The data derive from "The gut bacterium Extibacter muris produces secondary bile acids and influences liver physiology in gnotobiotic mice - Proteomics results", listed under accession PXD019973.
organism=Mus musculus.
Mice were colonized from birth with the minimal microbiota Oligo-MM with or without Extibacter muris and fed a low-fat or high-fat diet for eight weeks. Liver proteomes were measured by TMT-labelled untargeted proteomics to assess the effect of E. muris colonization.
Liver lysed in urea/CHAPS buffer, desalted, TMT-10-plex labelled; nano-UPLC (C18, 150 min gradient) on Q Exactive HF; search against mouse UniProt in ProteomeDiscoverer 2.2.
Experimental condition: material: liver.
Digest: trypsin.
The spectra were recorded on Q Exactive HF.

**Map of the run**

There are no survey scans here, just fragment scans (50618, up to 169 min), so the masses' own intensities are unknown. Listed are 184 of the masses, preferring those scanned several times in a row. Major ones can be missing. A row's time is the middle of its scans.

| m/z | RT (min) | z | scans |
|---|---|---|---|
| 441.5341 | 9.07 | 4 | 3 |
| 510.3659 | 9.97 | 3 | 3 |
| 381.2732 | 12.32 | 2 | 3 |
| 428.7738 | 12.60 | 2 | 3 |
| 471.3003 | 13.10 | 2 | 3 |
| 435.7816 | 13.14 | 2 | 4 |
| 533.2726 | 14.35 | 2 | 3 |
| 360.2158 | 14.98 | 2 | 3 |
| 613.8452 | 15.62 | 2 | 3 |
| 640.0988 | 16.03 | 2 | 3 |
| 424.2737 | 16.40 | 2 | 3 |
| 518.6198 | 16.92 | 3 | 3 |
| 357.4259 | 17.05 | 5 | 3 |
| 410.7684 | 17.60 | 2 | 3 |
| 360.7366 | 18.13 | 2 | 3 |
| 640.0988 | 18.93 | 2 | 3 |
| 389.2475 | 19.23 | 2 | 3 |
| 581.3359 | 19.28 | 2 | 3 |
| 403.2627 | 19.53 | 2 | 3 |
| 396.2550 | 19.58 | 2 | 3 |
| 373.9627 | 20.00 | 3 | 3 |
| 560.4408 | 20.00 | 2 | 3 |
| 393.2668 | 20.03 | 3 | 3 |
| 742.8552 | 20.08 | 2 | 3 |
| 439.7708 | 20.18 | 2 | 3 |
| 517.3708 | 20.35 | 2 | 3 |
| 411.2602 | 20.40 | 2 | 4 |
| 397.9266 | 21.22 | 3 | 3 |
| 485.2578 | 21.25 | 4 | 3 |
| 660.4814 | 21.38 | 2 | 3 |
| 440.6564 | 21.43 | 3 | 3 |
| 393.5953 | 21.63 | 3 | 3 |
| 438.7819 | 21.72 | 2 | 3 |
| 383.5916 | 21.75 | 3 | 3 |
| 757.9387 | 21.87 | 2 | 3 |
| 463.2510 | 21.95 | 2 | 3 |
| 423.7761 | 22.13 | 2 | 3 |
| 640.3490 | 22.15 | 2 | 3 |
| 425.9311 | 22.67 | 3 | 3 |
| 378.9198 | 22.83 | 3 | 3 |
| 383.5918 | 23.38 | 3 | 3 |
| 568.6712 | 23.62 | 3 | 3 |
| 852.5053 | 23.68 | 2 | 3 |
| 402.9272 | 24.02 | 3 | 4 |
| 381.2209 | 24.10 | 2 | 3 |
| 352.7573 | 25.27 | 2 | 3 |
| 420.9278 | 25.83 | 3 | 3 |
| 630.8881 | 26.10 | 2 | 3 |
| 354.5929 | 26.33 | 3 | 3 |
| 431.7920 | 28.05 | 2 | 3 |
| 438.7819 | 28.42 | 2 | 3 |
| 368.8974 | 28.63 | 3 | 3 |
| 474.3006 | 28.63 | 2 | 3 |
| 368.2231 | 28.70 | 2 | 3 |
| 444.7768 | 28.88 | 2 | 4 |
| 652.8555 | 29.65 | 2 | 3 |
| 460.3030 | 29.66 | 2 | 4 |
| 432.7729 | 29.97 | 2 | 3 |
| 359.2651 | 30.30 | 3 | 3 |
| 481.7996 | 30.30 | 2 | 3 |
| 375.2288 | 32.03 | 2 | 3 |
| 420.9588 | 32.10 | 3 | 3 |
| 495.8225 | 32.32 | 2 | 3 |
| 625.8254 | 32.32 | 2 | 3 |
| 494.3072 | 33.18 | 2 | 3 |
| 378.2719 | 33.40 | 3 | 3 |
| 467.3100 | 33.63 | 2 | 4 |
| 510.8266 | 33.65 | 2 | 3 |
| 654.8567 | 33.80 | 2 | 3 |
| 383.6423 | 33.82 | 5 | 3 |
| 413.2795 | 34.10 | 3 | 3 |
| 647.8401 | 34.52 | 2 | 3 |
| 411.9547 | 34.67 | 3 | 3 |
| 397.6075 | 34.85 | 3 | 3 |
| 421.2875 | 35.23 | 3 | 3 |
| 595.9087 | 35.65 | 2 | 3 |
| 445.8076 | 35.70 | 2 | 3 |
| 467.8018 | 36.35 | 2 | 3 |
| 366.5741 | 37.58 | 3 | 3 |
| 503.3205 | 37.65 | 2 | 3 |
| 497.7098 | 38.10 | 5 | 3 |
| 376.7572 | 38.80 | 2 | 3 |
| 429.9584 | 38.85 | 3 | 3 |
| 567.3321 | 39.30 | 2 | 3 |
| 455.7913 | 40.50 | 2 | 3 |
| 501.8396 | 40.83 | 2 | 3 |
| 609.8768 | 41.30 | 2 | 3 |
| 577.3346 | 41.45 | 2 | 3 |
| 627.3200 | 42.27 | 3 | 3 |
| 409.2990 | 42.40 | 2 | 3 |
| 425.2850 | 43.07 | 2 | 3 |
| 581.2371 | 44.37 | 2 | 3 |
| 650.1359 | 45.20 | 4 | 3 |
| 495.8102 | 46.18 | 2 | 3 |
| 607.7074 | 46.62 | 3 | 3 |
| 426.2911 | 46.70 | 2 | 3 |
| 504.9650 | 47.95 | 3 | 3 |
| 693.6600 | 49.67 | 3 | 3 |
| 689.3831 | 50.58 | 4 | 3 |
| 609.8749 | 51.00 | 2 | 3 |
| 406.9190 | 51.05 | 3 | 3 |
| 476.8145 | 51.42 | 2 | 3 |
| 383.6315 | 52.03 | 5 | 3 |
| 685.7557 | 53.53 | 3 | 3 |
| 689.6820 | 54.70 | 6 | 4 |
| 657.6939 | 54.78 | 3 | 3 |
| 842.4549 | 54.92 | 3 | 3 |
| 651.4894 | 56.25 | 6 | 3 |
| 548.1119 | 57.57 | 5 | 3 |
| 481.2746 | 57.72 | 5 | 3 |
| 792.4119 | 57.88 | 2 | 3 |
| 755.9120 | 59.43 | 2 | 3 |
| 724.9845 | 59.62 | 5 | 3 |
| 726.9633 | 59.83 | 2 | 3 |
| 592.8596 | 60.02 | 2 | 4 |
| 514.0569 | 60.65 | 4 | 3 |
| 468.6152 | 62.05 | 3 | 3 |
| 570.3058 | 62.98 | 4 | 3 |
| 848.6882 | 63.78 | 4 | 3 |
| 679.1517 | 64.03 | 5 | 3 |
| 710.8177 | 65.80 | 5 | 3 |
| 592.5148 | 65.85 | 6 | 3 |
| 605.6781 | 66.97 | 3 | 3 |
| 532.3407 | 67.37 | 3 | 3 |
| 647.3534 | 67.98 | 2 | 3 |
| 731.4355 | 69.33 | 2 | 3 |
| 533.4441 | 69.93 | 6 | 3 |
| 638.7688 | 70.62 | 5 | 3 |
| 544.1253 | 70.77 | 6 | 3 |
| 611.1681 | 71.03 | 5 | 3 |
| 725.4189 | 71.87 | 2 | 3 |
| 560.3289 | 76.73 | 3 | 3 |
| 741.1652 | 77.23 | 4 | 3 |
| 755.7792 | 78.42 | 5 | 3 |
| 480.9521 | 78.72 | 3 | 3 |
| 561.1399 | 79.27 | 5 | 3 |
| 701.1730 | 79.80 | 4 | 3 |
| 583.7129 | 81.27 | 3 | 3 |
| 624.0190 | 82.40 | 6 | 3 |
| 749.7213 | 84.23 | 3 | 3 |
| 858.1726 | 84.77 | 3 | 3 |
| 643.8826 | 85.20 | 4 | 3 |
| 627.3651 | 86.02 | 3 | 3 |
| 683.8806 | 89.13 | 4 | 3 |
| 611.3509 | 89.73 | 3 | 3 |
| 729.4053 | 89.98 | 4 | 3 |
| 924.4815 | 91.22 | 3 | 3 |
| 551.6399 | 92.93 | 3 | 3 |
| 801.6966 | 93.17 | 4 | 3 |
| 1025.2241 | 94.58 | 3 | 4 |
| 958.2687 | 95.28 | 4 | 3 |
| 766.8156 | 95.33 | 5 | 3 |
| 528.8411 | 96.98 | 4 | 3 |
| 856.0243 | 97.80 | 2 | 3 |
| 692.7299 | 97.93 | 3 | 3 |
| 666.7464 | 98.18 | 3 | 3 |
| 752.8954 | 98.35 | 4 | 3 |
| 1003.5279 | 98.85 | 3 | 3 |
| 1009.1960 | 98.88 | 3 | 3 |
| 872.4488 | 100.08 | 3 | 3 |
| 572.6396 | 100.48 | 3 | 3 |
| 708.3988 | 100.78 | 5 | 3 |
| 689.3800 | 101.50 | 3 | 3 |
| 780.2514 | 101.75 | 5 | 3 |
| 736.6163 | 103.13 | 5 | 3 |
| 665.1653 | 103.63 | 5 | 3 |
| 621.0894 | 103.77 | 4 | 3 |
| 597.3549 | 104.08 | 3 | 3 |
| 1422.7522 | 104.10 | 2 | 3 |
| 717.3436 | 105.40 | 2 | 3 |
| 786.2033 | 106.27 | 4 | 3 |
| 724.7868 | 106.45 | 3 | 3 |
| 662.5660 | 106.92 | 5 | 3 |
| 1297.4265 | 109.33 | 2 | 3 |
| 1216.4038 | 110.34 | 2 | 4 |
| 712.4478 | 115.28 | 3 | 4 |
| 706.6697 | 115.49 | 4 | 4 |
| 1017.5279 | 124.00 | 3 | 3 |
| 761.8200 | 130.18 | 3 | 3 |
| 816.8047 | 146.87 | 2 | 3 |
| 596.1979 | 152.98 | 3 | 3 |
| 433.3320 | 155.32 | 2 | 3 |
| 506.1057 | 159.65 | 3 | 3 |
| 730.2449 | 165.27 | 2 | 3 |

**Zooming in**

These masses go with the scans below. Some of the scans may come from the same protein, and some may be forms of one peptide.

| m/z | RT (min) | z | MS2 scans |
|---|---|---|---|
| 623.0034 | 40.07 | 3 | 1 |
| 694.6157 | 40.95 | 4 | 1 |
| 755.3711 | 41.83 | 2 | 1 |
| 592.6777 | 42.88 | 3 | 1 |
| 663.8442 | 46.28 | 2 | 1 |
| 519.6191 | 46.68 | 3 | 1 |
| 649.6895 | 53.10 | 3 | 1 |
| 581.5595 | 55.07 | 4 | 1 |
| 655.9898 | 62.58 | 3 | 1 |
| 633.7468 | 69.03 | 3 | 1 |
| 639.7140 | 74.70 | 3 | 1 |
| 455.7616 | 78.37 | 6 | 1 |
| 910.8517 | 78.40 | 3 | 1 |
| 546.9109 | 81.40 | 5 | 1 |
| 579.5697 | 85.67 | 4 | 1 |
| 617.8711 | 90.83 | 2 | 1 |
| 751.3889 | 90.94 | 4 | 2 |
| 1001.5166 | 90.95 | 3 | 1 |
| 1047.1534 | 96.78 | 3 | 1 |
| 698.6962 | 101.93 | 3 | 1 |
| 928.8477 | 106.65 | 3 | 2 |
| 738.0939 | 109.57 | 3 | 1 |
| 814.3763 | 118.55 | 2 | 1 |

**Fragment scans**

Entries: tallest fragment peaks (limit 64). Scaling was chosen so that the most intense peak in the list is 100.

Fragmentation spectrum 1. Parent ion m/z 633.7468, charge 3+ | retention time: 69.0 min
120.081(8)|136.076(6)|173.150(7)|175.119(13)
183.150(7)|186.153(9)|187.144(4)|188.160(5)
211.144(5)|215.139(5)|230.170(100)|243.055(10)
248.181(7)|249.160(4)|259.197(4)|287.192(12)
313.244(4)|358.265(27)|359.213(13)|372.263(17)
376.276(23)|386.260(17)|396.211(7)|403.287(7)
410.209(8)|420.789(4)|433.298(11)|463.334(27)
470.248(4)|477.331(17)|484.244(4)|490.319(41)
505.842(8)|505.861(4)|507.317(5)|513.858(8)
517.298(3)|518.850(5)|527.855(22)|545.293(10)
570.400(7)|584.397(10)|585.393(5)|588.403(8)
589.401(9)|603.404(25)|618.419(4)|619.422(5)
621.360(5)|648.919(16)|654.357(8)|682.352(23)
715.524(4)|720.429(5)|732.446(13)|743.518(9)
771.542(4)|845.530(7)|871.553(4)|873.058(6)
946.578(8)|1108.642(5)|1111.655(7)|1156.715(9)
Top hit: [TMT6plex]-GVK[TMT6plex]PITLELGGK[TMT6plex]
Reliability: almost certain, 99%
Source protein: 4-trimethylaminobutyraldehyde dehydrogenase (Aldh9a1, Q9JLJ2)
Ions assigned: 230.17 tag ion; 490.32 y3; 358.27 a2; 603.40 y4; 376.28 y1; 527.86 b6(2+); 477.33 b5(2+); 386.26 b2; 372.26 b3(2+); 648.92 b8(2+); 732.45 y5; 287.19 b1; 433.30 y2; 584.40 b7(2+); 743.52 b3; 1156.72 y9; 946.58 y7; 845.53 y6; 183.15 int PI-28; 585.39 y4-18; 518.85 b6-18(2+); 211.14 int PI; 215.14 int IT; 715.52 a3; 420.79 b4(2+); 187.14 int IT-28; 259.20 a1

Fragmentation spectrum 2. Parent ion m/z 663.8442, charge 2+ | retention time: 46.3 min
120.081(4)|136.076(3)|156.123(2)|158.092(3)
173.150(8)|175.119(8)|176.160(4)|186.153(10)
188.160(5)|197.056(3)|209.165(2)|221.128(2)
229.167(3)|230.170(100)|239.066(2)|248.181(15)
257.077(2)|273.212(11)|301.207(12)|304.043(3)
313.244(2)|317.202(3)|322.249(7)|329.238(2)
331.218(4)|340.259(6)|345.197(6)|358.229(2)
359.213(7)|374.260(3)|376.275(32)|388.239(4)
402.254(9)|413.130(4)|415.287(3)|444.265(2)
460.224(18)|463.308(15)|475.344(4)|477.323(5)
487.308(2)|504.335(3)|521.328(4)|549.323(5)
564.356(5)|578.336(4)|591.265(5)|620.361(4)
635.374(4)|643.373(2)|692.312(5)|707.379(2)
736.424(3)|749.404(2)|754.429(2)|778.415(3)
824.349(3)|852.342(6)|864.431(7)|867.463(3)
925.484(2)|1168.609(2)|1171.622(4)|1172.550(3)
Top hit: [TMT6plex]-DDMTC[Carbamidomethyl]VK[TMT6plex]
Reliability: almost certain, 99%
Source protein: 4-trimethylaminobutyraldehyde dehydrogenase (Aldh9a1, Q9JLJ2)
Ions assigned: 230.17 tag ion; 376.28 y1; 460.22 b2; 345.20 b1; 852.34 b5; 591.27 b3; 692.31 b4; 635.37 y3; 475.34 y2; 824.35 a5; 736.42 y4; 867.46 y5; 317.20 a1

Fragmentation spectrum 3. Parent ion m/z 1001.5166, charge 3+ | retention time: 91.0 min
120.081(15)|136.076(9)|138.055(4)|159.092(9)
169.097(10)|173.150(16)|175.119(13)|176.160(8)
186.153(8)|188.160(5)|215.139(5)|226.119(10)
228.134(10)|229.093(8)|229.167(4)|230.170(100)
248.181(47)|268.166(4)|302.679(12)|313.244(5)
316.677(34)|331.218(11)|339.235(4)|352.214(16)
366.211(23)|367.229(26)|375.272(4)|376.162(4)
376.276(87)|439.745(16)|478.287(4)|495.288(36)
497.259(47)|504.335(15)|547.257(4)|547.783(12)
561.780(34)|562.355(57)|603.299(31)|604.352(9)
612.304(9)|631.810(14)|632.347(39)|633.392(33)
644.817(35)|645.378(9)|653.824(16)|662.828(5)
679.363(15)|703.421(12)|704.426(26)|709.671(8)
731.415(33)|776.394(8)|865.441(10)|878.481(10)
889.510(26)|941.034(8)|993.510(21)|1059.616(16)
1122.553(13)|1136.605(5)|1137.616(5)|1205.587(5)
Top hit: [TMT6plex]-HQHVFDETTLNNFMGLGQAAWK[TMT6plex]
Reliability: almost certain, 99%
Source protein: Fumarylacetoacetase (Fah, P35505)
Ions assigned: 230.17 tag ion; 376.28 y1; 562.36 y2; 497.26 b6(2+); 632.35 b3; 495.29 b2; 316.68 b3(2+); 561.78 b7(2+); 633.39 y3; 731.42 b4; 603.30 b8-18(2+); 704.43 y4; 367.23 b1; 889.51 y6; 366.21 b4(2+); 993.51 b6; 1059.62 y8; 439.75 b5(2+); 653.82 b9-18(2+); 120.08 immonium F; 1122.55 b7; 703.42 a4; 878.48 b5; 228.13 int LN; 612.30 b8(2+); 159.09 immonium W; 604.35 a3; 776.39 b11(2+); 229.09 int NN; 215.14 int TL; 1205.59 b8-18; 662.83 b9(2+); 339.24 a1; 376.16 int NNF

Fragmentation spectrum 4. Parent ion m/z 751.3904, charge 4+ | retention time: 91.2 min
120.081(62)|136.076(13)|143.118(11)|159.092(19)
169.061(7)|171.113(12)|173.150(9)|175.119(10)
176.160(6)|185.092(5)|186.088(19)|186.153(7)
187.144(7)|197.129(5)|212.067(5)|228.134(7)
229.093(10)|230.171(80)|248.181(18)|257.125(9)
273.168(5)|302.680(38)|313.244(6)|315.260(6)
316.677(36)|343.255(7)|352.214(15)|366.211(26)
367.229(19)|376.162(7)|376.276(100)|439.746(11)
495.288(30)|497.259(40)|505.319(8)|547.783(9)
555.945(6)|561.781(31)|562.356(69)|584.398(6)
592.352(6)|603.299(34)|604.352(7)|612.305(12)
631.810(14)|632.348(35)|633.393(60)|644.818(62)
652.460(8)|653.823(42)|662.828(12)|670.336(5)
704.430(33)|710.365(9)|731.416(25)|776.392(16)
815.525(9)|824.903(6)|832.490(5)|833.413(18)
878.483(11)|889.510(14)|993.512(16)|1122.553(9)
Same neutral mass as scan 3, at another charge and at about the same time. Recurring here: that scan's b8(2+), b9(2+), b11(2+), y1, y2, y3, y4 and y6.
Top hit: [TMT6plex]-HQHVFDETTLNNFMGLGQAAWK[TMT6plex]
Reliability: almost certain, 99%
Source protein: Fumarylacetoacetase (Fah, P35505)
Ions assigned: 376.28 y1; 230.17 tag ion; 562.36 y2; 120.08 immonium F; 633.39 y3; 653.82 b9-18(2+); 497.26 b6(2+); 316.68 b3(2+); 632.35 b3; 603.30 b8-18(2+); 704.43 y4; 561.78 b7(2+); 495.29 b2; 366.21 b4(2+); 731.42 b4; 367.23 b1; 186.09 int GQ; 159.09 immonium W; 833.41 b12(2+); 776.39 b11(2+); 993.51 b6; 889.51 y6; 612.31 b8(2+); 662.83 b9(2+); 171.11 int GL; 878.48 b5; 143.12 int GL-28; 439.75 b5(2+); 229.09 int NN; 710.37 b10-18(2+); 257.13 int GQA; 1122.55 b7; 604.35 a3; 228.13 int LN; 376.16 int NNF; 555.95 b12(3+); 824.90 b12-17(2+); 273.17 y2-17(2+); 832.49 y5

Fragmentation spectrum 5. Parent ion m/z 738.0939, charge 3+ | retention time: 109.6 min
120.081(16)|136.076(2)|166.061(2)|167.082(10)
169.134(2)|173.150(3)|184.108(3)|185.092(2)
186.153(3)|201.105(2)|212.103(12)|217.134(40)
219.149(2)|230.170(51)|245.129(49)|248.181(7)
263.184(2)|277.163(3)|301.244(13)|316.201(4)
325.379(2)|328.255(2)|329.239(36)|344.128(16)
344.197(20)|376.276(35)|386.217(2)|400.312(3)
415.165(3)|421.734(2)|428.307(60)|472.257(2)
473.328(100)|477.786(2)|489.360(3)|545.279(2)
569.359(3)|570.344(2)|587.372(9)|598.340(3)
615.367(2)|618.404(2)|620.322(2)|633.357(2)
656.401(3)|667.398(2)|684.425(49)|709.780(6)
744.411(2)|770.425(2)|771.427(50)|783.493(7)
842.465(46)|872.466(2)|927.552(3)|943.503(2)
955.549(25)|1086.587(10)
Top hit: [TMT6plex]-VVPMDALMPFVVPNPK[TMT6plex]
Reliability: almost certain, 99%
Source protein: Fumarylacetoacetase (Fah, P35505)
Ions assigned: 473.33 y2; 428.31 b2; 230.17 tag ion; 771.43 b5; 245.13 int PF; 684.43 y4; 842.47 b6; 217.13 int PF-28; 329.24 b1; 376.28 y1; 955.55 b7; 344.20 int PFV; 344.13 int PMD; 120.08 immonium F; 301.24 a1; 212.10 int PN; 1086.59 b8; 587.37 y3; 783.49 y5; 400.31 a2; 184.11 int PN-28; 927.55 a7; 415.17 int PMDA; 569.36 y3-18; 656.40 b4; 770.43 y12-17(2+); 667.40 y4-17; 570.34 y3-17

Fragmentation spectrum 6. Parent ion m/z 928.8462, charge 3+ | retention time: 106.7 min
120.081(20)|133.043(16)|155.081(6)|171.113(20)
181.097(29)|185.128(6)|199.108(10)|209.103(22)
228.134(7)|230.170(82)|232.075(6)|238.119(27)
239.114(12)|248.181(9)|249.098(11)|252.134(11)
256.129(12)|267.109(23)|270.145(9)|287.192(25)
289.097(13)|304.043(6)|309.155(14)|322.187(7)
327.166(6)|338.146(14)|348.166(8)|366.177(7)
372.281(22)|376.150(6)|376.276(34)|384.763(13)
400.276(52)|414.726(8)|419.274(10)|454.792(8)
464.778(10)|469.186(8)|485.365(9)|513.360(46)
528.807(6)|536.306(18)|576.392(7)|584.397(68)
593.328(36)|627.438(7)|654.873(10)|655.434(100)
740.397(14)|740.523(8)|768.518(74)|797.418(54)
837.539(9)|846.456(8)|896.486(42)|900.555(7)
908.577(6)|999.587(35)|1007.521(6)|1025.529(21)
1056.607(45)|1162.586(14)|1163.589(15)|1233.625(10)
Top hit: [TMT6plex]-GLIAAIC[Carbamidomethyl]AGPTALLAHEVGFGC[Carbamidomethyl]K[TMT6plex]
Reliability: almost certain, 99%
Source protein: Parkinson disease protein 7 homolog (Park7, Q99LX0)
Ions assigned: 655.43 b5; 230.17 tag ion; 768.52 b6; 584.40 b4; 797.42 y5; 400.28 b2; 513.36 b3; 1056.61 b9; 896.49 y6; 593.33 y3; 999.59 b8; 376.28 y1; 181.10 int PT-18; 238.12 int GPT-18; 287.19 b1; 267.11 int HE; 209.10 int AH; 372.28 a2; 1025.53 y7; 171.11 int PT-28; 120.08 immonium F; 536.31 y2; 133.04 immonium C(cam); 1163.59 y8 iso1; 1162.59 y8; 338.15 int AHE; 740.40 y4; 289.10 int C[Carbamidomethyl]AG; 239.11 int HE-28; 256.13 int GPT; 249.10 int HE-18; 252.13 int PTA-18; 199.11 int PT; 1233.63 y9; 270.15 int PTA; 485.37 a3; 740.52 a6; 348.17 int HEV-18; 322.19 int LAH; 627.44 a5; 366.18 int HEV; 327.17 int AGPT; 1007.52 y7-18; 155.08 int GP; 232.08 int C[Carbamidomethyl]A; 185.13 int IA

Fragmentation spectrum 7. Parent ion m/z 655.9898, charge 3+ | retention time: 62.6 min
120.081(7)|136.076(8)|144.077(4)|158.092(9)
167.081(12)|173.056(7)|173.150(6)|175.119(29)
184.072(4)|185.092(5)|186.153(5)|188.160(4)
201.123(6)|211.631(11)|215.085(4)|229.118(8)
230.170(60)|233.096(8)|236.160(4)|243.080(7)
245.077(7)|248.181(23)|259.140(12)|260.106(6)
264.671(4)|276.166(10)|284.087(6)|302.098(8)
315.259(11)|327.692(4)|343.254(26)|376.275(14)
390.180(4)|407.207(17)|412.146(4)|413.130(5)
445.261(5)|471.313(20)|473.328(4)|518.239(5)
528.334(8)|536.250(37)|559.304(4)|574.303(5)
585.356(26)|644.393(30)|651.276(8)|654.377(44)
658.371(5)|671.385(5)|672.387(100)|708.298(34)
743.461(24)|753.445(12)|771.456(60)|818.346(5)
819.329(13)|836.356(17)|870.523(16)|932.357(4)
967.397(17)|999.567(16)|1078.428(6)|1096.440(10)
Top hit: [TMT6plex]-IQGGSVVEMQGDEMTR
Reliability: almost certain, 99%
Source protein: Isocitrate dehydrogenase [NADP] cytoplasmic (Idh1, O88844)
Ions assigned: 672.39 b5; 771.46 b6; 230.17 tag ion; 654.38 b5-18; 536.25 y4; 708.30 y6; 644.39 a5; 175.12 y1; 585.36 b4; 343.25 b1; 743.46 a6; 471.31 b2; 836.36 y7; 967.40 y8; 407.21 y3; 999.57 b8; 870.52 b7; 819.33 y7-17; 259.14 y2-17; 753.45 b6-18; 315.26 a1; 1096.44 y9; 276.17 y2; 158.09 y1-17; 528.33 b3; 302.10 int GDE; 651.28 y5; 229.12 int VE; 233.10 int MT; 245.08 int DE; 173.06 int GD; 201.12 int VE-28; 284.09 int GDE-18; 260.11 int MQ; 1078.43 y9-18; 818.35 y7-18; 518.24 y4-18; 215.09 int MT-18; 390.18 y3-17

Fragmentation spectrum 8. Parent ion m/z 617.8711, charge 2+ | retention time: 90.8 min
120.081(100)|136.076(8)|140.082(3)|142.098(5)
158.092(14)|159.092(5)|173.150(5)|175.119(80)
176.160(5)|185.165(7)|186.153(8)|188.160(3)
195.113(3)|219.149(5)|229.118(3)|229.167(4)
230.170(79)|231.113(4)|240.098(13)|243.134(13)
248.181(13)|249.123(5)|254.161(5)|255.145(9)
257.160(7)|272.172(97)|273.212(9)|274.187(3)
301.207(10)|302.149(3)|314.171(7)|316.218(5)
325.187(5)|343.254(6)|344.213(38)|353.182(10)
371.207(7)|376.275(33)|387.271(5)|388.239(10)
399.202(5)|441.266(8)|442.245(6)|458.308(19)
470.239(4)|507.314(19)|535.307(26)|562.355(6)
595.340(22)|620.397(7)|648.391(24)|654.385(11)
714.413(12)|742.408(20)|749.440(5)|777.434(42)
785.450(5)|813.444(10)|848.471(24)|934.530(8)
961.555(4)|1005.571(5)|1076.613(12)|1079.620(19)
Top hit: [TMT6plex]-ASFLEALVR
Reliability: almost certain, 99%
Source protein: Eukaryotic translation initiation factor 3 subunit J-A (Eif3j1, Q3UGC7) (or a close relative)
Ions assigned: 120.08 immonium F; 175.12 y1; 230.17 tag ion; 777.43 b5; 535.31 b3; 848.47 b6; 648.39 b4; 507.31 a3; 458.31 y4; 158.09 y1-17; 243.13 int LE; 301.21 b1; 388.24 b2; 273.21 a1; 934.53 y8; 314.17 int LEA; 257.16 y2-17; 620.40 a4; 749.44 a5; 387.27 y3; 961.56 b7; 274.19 y2

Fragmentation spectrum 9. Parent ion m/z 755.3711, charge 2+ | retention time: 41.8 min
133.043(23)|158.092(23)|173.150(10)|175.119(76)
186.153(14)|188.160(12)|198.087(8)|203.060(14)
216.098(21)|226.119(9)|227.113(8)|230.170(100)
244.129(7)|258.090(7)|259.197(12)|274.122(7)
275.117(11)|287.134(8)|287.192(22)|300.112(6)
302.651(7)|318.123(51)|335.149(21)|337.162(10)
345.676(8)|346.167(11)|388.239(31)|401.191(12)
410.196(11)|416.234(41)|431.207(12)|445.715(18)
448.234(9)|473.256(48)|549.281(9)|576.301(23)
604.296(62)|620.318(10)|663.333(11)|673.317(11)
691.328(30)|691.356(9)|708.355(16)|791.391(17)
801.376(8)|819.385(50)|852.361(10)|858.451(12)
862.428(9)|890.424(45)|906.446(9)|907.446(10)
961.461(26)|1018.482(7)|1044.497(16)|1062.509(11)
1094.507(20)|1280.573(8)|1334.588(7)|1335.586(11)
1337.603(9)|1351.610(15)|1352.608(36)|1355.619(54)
Top hit: [TMT6plex]-GEGMSQAATIC[Carbamidomethyl]R
Reliability: almost certain, 99%
Source protein: Fumarylacetoacetase (Fah, P35505)
Ions assigned: 230.17 tag ion; 175.12 y1; 604.30 b4; 318.12 y2-17; 819.39 b6; 473.26 b3; 890.42 b7; 416.23 b2; 388.24 a2; 691.33 b5; 961.46 b8; 576.30 a4; 158.09 y1-17; 133.04 immonium C(cam); 287.19 b1; 216.10 int SQ; 335.15 y2; 1094.51 y10; 791.39 a6; 1044.50 b9-18; 259.20 a1; 431.21 y3-17; 663.33 a5; 673.32 b5-18; 1062.51 b9; 907.45 y8 iso1; 620.32 y5; 862.43 a7; 226.12 int AAT-18; 549.28 y4; 448.23 y3; 906.45 y8; 691.36 y6; 198.09 int SQ-18; 287.13 int SQA; 801.38 b6-18; 244.13 int AAT; 274.12 int IC[Carbamidomethyl]

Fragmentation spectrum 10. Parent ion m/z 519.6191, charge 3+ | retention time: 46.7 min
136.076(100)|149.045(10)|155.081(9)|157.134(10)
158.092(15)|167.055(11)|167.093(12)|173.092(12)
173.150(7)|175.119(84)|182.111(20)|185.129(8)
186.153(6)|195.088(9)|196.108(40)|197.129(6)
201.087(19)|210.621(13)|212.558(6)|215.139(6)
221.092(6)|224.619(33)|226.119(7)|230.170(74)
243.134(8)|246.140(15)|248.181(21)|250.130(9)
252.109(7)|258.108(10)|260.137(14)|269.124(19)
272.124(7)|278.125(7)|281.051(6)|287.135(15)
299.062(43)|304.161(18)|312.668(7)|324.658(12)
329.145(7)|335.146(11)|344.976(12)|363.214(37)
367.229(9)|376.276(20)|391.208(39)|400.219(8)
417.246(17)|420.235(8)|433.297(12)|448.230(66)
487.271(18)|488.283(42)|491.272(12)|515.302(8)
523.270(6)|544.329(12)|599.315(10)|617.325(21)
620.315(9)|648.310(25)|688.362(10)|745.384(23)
Top hit: [TMT6plex]-NFEGRVHPNTR via the M+1 peak
Reliability: less likely, 25%
Source protein: Cytoplasmic aconitate hydratase (Aco1, P28271), if the peptide is right
Ions assigned: 175.12 y1; 230.17 tag ion; 487.27 y4; 158.09 y1-17; 491.27 b2; 620.32 b3; 312.67 y5(2+)

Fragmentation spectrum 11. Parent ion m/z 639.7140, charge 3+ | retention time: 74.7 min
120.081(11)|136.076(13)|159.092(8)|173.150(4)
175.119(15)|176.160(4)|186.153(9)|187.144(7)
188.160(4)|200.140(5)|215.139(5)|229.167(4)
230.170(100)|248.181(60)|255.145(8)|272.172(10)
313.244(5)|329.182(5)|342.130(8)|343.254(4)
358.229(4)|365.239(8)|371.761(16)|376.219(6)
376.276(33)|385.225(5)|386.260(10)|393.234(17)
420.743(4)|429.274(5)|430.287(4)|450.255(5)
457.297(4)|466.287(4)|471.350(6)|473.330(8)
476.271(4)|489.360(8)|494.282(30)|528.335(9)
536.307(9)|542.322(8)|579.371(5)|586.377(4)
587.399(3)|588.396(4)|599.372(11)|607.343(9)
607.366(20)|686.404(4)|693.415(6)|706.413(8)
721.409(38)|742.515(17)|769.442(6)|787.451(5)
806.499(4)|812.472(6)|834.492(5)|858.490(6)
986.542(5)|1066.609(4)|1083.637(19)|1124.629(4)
Top hit: [TMT6plex]-YTINIPEDLK[TMT6plex]PR
Reliability: almost certain, 99%
Source protein: Cytoplasmic aconitate hydratase (Aco1, P28271)
Ions assigned: 230.17 tag ion; 721.41 b4; 494.28 b2; 607.37 b3; 1083.64 y7; 393.23 b1; 742.52 y4; 371.76 y4(2+); 175.12 y1; 136.08 immonium Y; 272.17 y2; 255.15 y2-17; 342.13 int PED; 365.24 a1; 542.32 y7(2+); 812.47 int PEDLK[TMT6plex]; 693.42 a4; 834.49 b5; 429.27 y5(2+); 329.18 int TIN; 579.37 a3; 476.27 b2-18; 1066.61 y7-17; 586.38 int DLK[TMT6plex]; 806.50 a5; 466.29 a2

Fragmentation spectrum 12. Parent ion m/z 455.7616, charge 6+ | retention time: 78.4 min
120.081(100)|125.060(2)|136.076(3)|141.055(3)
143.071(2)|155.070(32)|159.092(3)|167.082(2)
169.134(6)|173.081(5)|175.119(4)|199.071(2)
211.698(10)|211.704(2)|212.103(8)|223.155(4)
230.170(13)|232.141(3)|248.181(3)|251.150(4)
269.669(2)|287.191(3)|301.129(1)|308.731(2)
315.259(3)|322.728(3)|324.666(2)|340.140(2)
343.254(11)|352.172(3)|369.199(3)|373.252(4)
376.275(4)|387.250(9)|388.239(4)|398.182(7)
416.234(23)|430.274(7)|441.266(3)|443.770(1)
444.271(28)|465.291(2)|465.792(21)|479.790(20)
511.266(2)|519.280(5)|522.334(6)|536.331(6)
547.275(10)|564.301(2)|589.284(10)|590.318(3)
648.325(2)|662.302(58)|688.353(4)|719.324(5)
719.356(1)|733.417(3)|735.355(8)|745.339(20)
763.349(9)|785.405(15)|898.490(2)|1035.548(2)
Top hit: [TMT6plex]-GK[TMT6plex]ENALLPNWLHLPVGYHGR
Reliability: almost certain, 99%
Source protein: Fumarylacetoacetase (Fah, P35505)
Ions assigned: 444.27 b4(2+); 479.79 b5(2+); 785.41 y7; 230.17 tag ion; 589.28 y5; 387.25 b3(2+); 398.18 int PNW; 536.33 b6(2+); 175.12 y1; 688.35 y6; 159.09 immonium W; 287.19 b1; 232.14 y2; 136.08 immonium Y; 322.73 b2(2+); 352.17 y3-17; 369.20 y3; 648.33 int PNWLH; 1035.55 y9; 898.49 y8; 511.27 int LPNW

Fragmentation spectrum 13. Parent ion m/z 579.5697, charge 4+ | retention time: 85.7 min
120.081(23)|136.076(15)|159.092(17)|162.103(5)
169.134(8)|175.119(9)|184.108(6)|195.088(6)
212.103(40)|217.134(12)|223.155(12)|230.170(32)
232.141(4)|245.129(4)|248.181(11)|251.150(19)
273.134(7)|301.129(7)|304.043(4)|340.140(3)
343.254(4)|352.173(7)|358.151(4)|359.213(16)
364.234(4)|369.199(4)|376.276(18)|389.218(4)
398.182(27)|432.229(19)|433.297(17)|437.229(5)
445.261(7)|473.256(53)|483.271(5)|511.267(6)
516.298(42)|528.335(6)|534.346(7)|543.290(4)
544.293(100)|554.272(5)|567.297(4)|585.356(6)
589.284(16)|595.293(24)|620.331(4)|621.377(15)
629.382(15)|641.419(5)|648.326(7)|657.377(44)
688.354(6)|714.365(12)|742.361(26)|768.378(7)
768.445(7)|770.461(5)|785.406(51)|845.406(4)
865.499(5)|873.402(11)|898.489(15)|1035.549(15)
Relative to scan 12, the neutral mass is about 414.28 Da lighter. Shared peaks include scan 12's y1, y2, y3, y5, y6, y7, y8 and y9.
Top hit: [TMT6plex]-ENALLPNWLHLPVGYHGR
Reliability: almost certain, 99%
Source protein: Fumarylacetoacetase (Fah, P35505)
Ions assigned: 544.29 b3; 473.26 b2; 785.41 y7; 657.38 b4; 516.30 a3; 212.10 int PN; 230.17 tag ion; 398.18 int PNW; 251.15 int LH; 159.09 immonium W; 589.28 y5; 359.21 b1; 136.08 immonium Y; 898.49 y8; 1035.55 y9; 629.38 a4; 223.16 int LH-28; 175.12 y1; 768.38 y7-17; 648.33 int PNWLH; 273.13 int NW-28; 301.13 int NW; 445.26 a2; 352.17 y3-17; 688.35 y6; 195.09 int HG; 184.11 int PN-28; 511.27 int LPNW; 770.46 b5; 554.27 int PVGYH; 437.23 int WLH; 369.20 y3; 232.14 y2; 358.15 int GYH; 364.23 int LHL

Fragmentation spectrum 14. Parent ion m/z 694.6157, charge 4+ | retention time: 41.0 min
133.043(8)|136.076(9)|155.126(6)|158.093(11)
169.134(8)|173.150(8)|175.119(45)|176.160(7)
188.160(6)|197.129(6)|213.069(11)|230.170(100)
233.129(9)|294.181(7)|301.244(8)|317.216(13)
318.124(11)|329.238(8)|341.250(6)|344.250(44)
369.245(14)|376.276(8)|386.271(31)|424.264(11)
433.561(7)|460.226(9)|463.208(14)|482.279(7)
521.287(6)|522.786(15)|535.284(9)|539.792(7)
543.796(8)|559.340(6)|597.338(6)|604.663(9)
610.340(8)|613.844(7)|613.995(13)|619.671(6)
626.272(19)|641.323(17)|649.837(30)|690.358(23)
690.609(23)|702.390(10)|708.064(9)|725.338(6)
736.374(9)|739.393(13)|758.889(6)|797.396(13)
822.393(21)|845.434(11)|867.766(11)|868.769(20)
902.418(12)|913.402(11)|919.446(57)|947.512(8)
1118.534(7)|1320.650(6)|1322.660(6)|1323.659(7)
Top hit: [TMT6plex]-RPMGQMRPDNSK[TMT6plex]PPVYGAC[Carbamidomethyl]R
Reliability: highly likely, 90%
Source protein: Fumarylacetoacetase (Fah, P35505)
Ions assigned: 230.17 tag ion; 919.45 y8; 175.12 y1; 386.27 b1; 649.84 b9(2+); 690.61 precursor-17(4+) iso1; 690.36 precursor-17(4+); 822.39 y7; 626.27 y5; 641.32 b9-17(2+); 463.21 y4; 797.40 y19(3+); 739.39 y11(2+); 902.42 y8-17; 318.12 y2-17; 845.43 y13(2+); 158.09 y1-17; 460.23 y8(2+); 136.08 immonium Y; 535.28 b7-17(2+); 543.80 b7(2+); 133.04 immonium C(cam); 169.13 int PV-28; 433.56 b9(3+); 294.18 int PPV; 559.34 int NSK[TMT6plex]; 197.13 int PV; 619.67 b12(3+); 725.34 y6; 597.34 b3-17

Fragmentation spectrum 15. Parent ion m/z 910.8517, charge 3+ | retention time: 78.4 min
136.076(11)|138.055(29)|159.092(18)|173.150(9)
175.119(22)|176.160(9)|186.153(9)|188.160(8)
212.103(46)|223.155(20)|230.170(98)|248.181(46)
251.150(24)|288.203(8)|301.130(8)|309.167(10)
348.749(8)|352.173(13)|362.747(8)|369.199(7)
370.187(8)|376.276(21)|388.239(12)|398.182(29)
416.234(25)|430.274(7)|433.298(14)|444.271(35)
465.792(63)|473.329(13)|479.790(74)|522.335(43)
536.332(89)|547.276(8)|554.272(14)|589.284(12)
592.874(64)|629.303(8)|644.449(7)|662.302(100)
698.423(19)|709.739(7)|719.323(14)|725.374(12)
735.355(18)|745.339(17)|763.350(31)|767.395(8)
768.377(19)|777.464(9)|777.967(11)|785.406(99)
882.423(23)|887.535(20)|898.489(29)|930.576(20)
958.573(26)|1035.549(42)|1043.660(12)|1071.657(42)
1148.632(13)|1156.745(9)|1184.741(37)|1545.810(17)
Top hit: [TMT6plex]-GK[TMT6plex]ENALLPNWLHLPVGYHGR via the M+1 peak
Reliability: almost certain, 99%
Source protein: Fumarylacetoacetase (Fah, P35505)
Ions assigned: 785.41 y7; 230.17 tag ion; 536.33 b6(2+); 479.79 b5(2+); 592.87 b7(2+); 212.10 int PN; 1071.66 b6; 1035.55 y9; 1184.74 b7; 444.27 b4(2+); 898.49 y8; 398.18 int PNW; 958.57 b5; 251.15 int LH; 175.12 y1; 930.58 a5; 887.54 b4; 223.16 int LH-28; 768.38 y7-17; 698.42 b9(2+); 159.09 immonium W; 1545.81 y13; 554.27 int PVGYH; 1148.63 y10; 352.17 y3-17; 589.28 y5; 1043.66 a6; 136.08 immonium Y; 1156.75 a7; 301.13 int NW; 369.20 y3; 644.45 b2

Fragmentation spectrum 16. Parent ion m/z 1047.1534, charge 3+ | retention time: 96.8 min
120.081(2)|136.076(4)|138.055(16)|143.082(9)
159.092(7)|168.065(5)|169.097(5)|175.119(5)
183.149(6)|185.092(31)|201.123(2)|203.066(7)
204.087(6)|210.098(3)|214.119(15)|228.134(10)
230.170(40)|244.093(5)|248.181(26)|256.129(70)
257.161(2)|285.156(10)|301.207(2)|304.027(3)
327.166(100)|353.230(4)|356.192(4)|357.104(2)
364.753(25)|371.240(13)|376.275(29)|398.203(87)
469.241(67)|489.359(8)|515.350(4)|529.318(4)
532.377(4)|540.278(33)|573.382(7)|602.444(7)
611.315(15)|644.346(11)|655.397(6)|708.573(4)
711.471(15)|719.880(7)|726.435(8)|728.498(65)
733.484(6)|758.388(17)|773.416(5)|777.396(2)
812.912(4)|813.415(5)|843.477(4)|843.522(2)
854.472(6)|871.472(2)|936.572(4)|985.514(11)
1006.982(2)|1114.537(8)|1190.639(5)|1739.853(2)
Top hit: [Acetyl]-AAAAAAAAAAGDSDSWDADTFSMEDPVRK[TMT6plex]
Reliability: almost certain, 99%
Source protein: Eukaryotic translation initiation factor 3 subunit J-A (Eif3j1, Q3UGC7) (or a close relative)
Ions assigned: 327.17 b4; 398.20 b5; 256.13 b3; 469.24 b6; 728.50 y4; 230.17 tag ion; 540.28 b7; 185.09 b2; 376.28 y1; 364.75 y4(2+); 214.12 int AAA; 711.47 y4-17; 611.32 b8; 285.16 int AAAA; 228.13 a3; 143.08 int AA; 159.09 immonium W; 719.88 y10(2+); 203.07 int DS; 244.09 int AGD; 1190.64 y8; 813.42 y12(2+) iso1; 812.91 y12(2+); 353.23 int PVR; 515.35 y2-17; 532.38 y2; 777.40 y11(2+); 1739.85 y13; 1006.98 y15(2+); 120.08 immonium F; 843.52 y5

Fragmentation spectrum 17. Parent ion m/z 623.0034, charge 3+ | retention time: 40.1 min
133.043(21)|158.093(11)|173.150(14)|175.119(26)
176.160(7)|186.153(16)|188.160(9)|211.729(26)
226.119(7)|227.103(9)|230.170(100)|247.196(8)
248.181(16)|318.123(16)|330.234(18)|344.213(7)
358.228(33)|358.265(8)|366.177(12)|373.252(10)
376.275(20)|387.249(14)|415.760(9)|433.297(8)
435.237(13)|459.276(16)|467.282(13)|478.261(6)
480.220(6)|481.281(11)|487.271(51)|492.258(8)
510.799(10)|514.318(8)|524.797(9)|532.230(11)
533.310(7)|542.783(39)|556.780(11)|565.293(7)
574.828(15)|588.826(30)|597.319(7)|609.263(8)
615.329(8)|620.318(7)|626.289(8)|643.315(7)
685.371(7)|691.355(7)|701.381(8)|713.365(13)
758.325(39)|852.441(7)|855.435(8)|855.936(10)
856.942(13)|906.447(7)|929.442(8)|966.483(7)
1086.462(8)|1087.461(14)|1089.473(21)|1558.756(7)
Against scan 9, this peptide measures about 357.26 Da heavier. Recurring here: scan 9's y1, y5, y6 and y8.
Top hit: [TMT6plex]-K[TMT6plex]GEGMSQAATIC[Carbamidomethyl]R
Reliability: almost certain, 99%
Source protein: Fumarylacetoacetase (Fah, P35505)
Ions assigned: 230.17 tag ion; 588.83 b7(2+); 175.12 y1; 133.04 immonium C(cam); 318.12 y2-17; 387.25 b3(2+); 481.28 b5(2+); 158.09 y1-17; 415.76 b4(2+); 524.80 b6(2+); 701.38 b10-18(2+); 906.45 y8; 691.36 y6; 620.32 y5

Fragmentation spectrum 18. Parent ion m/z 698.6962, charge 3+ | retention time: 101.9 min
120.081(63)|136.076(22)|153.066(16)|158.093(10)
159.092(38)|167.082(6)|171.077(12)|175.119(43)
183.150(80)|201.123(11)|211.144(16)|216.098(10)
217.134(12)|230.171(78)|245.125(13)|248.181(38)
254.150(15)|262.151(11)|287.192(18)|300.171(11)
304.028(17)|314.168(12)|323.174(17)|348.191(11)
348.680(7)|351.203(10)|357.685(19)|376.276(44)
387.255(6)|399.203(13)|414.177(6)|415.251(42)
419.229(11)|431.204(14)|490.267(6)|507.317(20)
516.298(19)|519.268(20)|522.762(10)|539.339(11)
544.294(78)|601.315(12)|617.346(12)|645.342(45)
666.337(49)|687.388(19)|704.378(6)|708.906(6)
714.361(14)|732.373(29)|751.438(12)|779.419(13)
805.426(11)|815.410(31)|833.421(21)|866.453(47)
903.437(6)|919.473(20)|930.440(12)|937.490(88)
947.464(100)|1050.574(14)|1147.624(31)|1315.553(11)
Top hit: [TMT6plex]-GQETSTNPIASIFAWSR
Reliability: almost certain, 99%
Source protein: Isocitrate dehydrogenase [NADP] cytoplasmic (Idh1, O88844)
Ions assigned: 947.46 b7; 937.49 y8; 183.15 int PI-28; 230.17 tag ion; 544.29 b3; 120.08 immonium F; 666.34 y5; 866.45 y7; 645.34 b4; 175.12 y1; 415.25 b2; 159.09 immonium W; 815.41 b6-18; 1147.62 y10; 732.37 b5; 833.42 b6; 519.27 y4; 919.47 y8-18; 516.30 a3; 287.19 b1; 211.14 int PI; 431.20 y3-17; 714.36 b5-18; 1050.57 y9; 779.42 y6; 245.13 y2-17; 930.44 b7-17; 617.35 a4; 201.12 int SI; 805.43 a6; 348.19 int SIF; 262.15 y2; 419.23 int ASIF; 216.10 int TN; 158.09 y1-17; 387.26 a2; 704.38 a5

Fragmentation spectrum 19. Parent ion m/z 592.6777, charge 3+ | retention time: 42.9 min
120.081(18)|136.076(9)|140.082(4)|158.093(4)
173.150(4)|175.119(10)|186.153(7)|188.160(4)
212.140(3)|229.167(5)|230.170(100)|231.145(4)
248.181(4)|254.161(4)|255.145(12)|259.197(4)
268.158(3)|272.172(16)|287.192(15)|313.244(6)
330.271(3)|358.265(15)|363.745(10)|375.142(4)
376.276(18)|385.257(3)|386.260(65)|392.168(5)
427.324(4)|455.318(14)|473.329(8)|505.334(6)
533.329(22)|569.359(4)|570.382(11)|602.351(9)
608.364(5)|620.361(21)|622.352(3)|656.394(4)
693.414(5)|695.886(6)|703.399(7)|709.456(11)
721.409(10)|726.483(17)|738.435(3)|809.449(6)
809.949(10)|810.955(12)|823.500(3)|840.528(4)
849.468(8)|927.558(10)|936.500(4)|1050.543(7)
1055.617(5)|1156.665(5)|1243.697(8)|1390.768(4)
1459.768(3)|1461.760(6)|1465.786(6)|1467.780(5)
Top hit: [TMT6plex]-GVFSTQSNPK[TMT6plex]PR
Reliability: almost certain, 99%
Source protein: Fumarylacetoacetase (Fah, P35505)
Ions assigned: 230.17 tag ion; 386.26 b2; 533.33 b3; 620.36 b4; 120.08 immonium F; 726.48 y4; 272.17 y2; 358.27 a2; 287.19 b1; 455.32 int PK[TMT6plex]; 255.15 y2-17; 709.46 y4-17; 175.12 y1; 363.75 y4(2+); 927.56 y6; 721.41 b5; 602.35 b4-18; 1243.70 y9; 849.47 b6; 1050.54 b8; 703.40 b5-18; 695.89 y10(2+); 505.33 a3; 693.41 a5; 1156.67 y8; 1055.62 y7; 936.50 b7; 656.39 int SNPK[TMT6plex]; 1390.77 y10; 840.53 y5; 254.16 y2-18; 259.20 a1; 427.32 int PK[TMT6plex]-28; 158.09 y1-17; 569.36 int NPK[TMT6plex]; 823.50 y5-17; 622.35 y9(2+)

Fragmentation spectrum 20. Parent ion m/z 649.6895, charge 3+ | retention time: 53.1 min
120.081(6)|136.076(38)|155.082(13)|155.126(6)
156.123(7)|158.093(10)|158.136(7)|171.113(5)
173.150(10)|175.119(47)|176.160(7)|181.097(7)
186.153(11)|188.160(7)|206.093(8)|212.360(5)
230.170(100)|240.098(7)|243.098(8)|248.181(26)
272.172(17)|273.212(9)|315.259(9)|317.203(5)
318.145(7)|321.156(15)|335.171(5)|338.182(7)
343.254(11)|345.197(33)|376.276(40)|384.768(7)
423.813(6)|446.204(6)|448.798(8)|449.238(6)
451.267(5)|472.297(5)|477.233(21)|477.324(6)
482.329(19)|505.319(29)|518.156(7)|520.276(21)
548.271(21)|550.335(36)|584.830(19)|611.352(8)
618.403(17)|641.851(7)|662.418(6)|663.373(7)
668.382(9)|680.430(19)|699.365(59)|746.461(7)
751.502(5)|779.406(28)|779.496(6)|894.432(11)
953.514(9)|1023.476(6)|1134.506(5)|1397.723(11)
Top hit: [TMT6plex]-IRPTVQEDGGDVIYR
Reliability: almost certain, 99%
Source protein: NFU1 iron-sulfur cluster scaffold homolog, mitochondrial (Nfu1, Q9QZ23)
Ions assigned: 230.17 tag ion; 699.37 b11(2+); 175.12 y1; 136.08 immonium Y; 550.34 y4; 779.41 y7; 482.33 b2-17; 680.43 b4-17; 584.83 b8(2+); 321.16 y2-17; 1397.72 b11; 343.25 b1; 894.43 y8; 158.09 y1-17; 315.26 a1; 338.18 y2; 641.85 b10(2+); 1023.48 y9; 779.50 b5-17; 451.27 y3; 1134.51 y10-17

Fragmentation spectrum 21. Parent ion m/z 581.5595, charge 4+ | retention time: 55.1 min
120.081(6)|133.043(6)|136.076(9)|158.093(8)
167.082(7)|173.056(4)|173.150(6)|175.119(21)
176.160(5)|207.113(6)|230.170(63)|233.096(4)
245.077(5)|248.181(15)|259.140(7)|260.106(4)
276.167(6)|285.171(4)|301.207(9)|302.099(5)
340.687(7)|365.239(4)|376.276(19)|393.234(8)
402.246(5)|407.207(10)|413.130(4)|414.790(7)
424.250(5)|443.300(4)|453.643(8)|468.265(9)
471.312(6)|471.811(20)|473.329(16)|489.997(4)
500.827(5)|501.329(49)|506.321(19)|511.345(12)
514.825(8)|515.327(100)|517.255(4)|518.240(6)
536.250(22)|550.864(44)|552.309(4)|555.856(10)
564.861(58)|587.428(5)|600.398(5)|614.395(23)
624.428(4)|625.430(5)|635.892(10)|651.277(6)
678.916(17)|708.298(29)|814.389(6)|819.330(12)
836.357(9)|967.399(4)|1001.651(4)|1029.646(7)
Against scan 7, this peptide measures about 357.26 Da heavier. The peaks in common include scan 7's y1, y2, y3, y4, y5, y6, y7 and y8. Shifted by that mass: that scan's b5 to 1029.65 (b6 here).
Top hit: [TMT6plex]-K[TMT6plex]IQGGSVVEMQGDEMTR
Reliability: almost certain, 99%
Source protein: Isocitrate dehydrogenase [NADP] cytoplasmic (Idh1, O88844)
Ions assigned: 515.33 b6(2+); 230.17 tag ion; 564.86 b7(2+); 708.30 y6; 614.40 b8(2+); 536.25 y4; 175.12 y1; 471.81 b5(2+); 506.32 b6-18(2+); 678.92 b9(2+); 819.33 y7-17; 555.86 b7-18(2+); 407.21 y3; 836.36 y7; 158.09 y1-17; 259.14 y2-17; 1029.65 b6; 414.79 b3(2+); 276.17 y2; 518.24 y4-18; 651.28 y5; 587.43 b1; 302.10 int GDE; 245.08 int DE; 233.10 int MT; 173.06 int GD; 443.30 b4(2+); 1001.65 a6; 967.40 y8; 260.11 int MQ

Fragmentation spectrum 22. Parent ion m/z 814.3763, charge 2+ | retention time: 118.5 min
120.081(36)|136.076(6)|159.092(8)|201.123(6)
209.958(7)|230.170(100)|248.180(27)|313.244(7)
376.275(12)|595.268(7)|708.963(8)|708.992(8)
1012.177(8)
Top hit: not identified

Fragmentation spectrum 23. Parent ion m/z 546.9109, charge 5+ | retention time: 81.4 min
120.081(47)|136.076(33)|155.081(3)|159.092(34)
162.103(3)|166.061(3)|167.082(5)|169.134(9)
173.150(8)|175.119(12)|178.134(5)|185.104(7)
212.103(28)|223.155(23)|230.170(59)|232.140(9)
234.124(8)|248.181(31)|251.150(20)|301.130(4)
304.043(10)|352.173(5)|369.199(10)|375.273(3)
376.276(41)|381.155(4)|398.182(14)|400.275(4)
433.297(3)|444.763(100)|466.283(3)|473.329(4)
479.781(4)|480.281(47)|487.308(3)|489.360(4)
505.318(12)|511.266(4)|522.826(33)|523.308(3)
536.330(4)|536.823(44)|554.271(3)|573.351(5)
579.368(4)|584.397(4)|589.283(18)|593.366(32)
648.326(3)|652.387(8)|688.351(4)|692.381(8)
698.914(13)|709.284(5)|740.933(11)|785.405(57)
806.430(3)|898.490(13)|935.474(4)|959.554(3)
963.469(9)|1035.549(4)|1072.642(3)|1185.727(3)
Against scan 12, the neutral mass is about 0.99 Da heavier. Recurring here: that scan's y1, y2, y3, y5, y6, y7, y8 and y9. Moved by the same mass, divided by the ion's charge: that scan's b4(2+) to 444.76, b5(2+) to 480.28, b6(2+) to 536.82.
Top hit: [TMT6plex]-GK[TMT6plex]EN[Deamidated]ALLPNWLHLPVGYHGR
Reliability: highly likely, 95%
Source protein: Fumarylacetoacetase (Fah, P35505)
Ions assigned: 444.76 b4(2+); 230.17 tag ion; 785.41 y7; 480.28 b5(2+); 536.82 b6(2+); 159.09 immonium W; 136.08 immonium Y; 593.37 b7(2+); 212.10 int PN; 223.16 int LH-28; 251.15 int LH; 589.28 y5; 398.18 int PNW; 698.91 b9(2+); 898.49 y8; 175.12 y1; 369.20 y3; 232.14 y2; 185.10 y3(2+); 352.17 y3-17; 511.27 int LPNW; 688.35 y6; 1035.55 y9; 301.13 int NW; 648.33 int PNWLH; 554.27 int PVGYH; 487.31 int K[TMT6plex]E; 1185.73 b7; 1072.64 b6; 959.55 b5

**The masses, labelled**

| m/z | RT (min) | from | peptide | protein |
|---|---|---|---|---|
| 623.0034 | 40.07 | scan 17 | [TMT6plex]-K[TMT6plex]GEGMSQAATIC[Carbamidomethyl]R | Fah |
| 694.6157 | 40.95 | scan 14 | [TMT6plex]-RPMGQMRPDNSK[TMT6plex]PPVYGAC[Carbamidomethyl]R | Fah |
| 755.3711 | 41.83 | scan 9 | [TMT6plex]-GEGMSQAATIC[Carbamidomethyl]R | Fah |
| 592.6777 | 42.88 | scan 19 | [TMT6plex]-GVFSTQSNPK[TMT6plex]PR | Fah |
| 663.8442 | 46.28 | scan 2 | [TMT6plex]-DDMTC[Carbamidomethyl]VK[TMT6plex] | Aldh9a1 |
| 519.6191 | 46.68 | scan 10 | [TMT6plex]-NFEGRVHPNTR via the M+1 peak (only a guess) | Aco1, if the peptide is right |
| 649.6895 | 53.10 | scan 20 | [TMT6plex]-IRPTVQEDGGDVIYR | Nfu1 |
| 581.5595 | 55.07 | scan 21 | [TMT6plex]-K[TMT6plex]IQGGSVVEMQGDEMTR | Idh1 |
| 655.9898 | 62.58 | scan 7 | [TMT6plex]-IQGGSVVEMQGDEMTR | Idh1 |
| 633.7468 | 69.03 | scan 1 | [TMT6plex]-GVK[TMT6plex]PITLELGGK[TMT6plex] | Aldh9a1 |
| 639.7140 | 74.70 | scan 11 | [TMT6plex]-YTINIPEDLK[TMT6plex]PR | Aco1 |
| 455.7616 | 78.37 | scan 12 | [TMT6plex]-GK[TMT6plex]ENALLPNWLHLPVGYHGR | Fah |
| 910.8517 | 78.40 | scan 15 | [TMT6plex]-GK[TMT6plex]ENALLPNWLHLPVGYHGR via the M+1 peak | Fah |
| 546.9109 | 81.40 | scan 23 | [TMT6plex]-GK[TMT6plex]EN[Deamidated]ALLPNWLHLPVGYHGR | Fah |
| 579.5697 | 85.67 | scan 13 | [TMT6plex]-ENALLPNWLHLPVGYHGR | Fah |
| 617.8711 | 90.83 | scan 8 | [TMT6plex]-ASFLEALVR | Eif3j1 (or a close relative) |
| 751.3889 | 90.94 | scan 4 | [TMT6plex]-HQHVFDETTLNNFMGLGQAAWK[TMT6plex] | Fah |
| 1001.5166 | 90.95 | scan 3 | [TMT6plex]-HQHVFDETTLNNFMGLGQAAWK[TMT6plex] | Fah |
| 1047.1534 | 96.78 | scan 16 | [Acetyl]-AAAAAAAAAAGDSDSWDADTFSMEDPVRK[TMT6plex] | Eif3j1 (or a close relative) |
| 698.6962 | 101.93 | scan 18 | [TMT6plex]-GQETSTNPIASIFAWSR | Idh1 |
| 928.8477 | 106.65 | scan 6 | [TMT6plex]-GLIAAIC[Carbamidomethyl]AGPTALLAHEVGFGC[Carbamidomethyl]K[TMT6plex] | Park7 |
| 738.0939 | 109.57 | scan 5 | [TMT6plex]-VVPMDALMPFVVPNPK[TMT6plex] | Fah |
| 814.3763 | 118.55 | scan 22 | unassigned | - |

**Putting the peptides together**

- Scans 1 and 2: 2 peptides of 4-trimethylaminobutyraldehyde dehydrogenase (Aldh9a1, Q9JLJ2). These scans cover residues 247-258 and 383-389 of its 494 residues.
- Scans 3, 4, 5, 9, 12, 13, 14, 15, 17, 19 and 23: 8 peptides of Fumarylacetoacetase (Fah, P35505). These scans cover residues 20-31, 58-79, 143-162, 175-194, 263-278 and 304-316 of its 419 residues.
- Scans 7, 18 and 21: 3 peptides of Isocitrate dehydrogenase [NADP] cytoplasmic (Idh1, O88844). These scans cover residues 4-20 and 322-338 of its 414 residues.
- Scans 8 and 16: 2 peptides of Eukaryotic translation initiation factor 3 subunit J-A (Eif3j1, Q3UGC7). These scans cover residues 2-30 and 180-188 of its 261 residues. Each could also come from a close relative.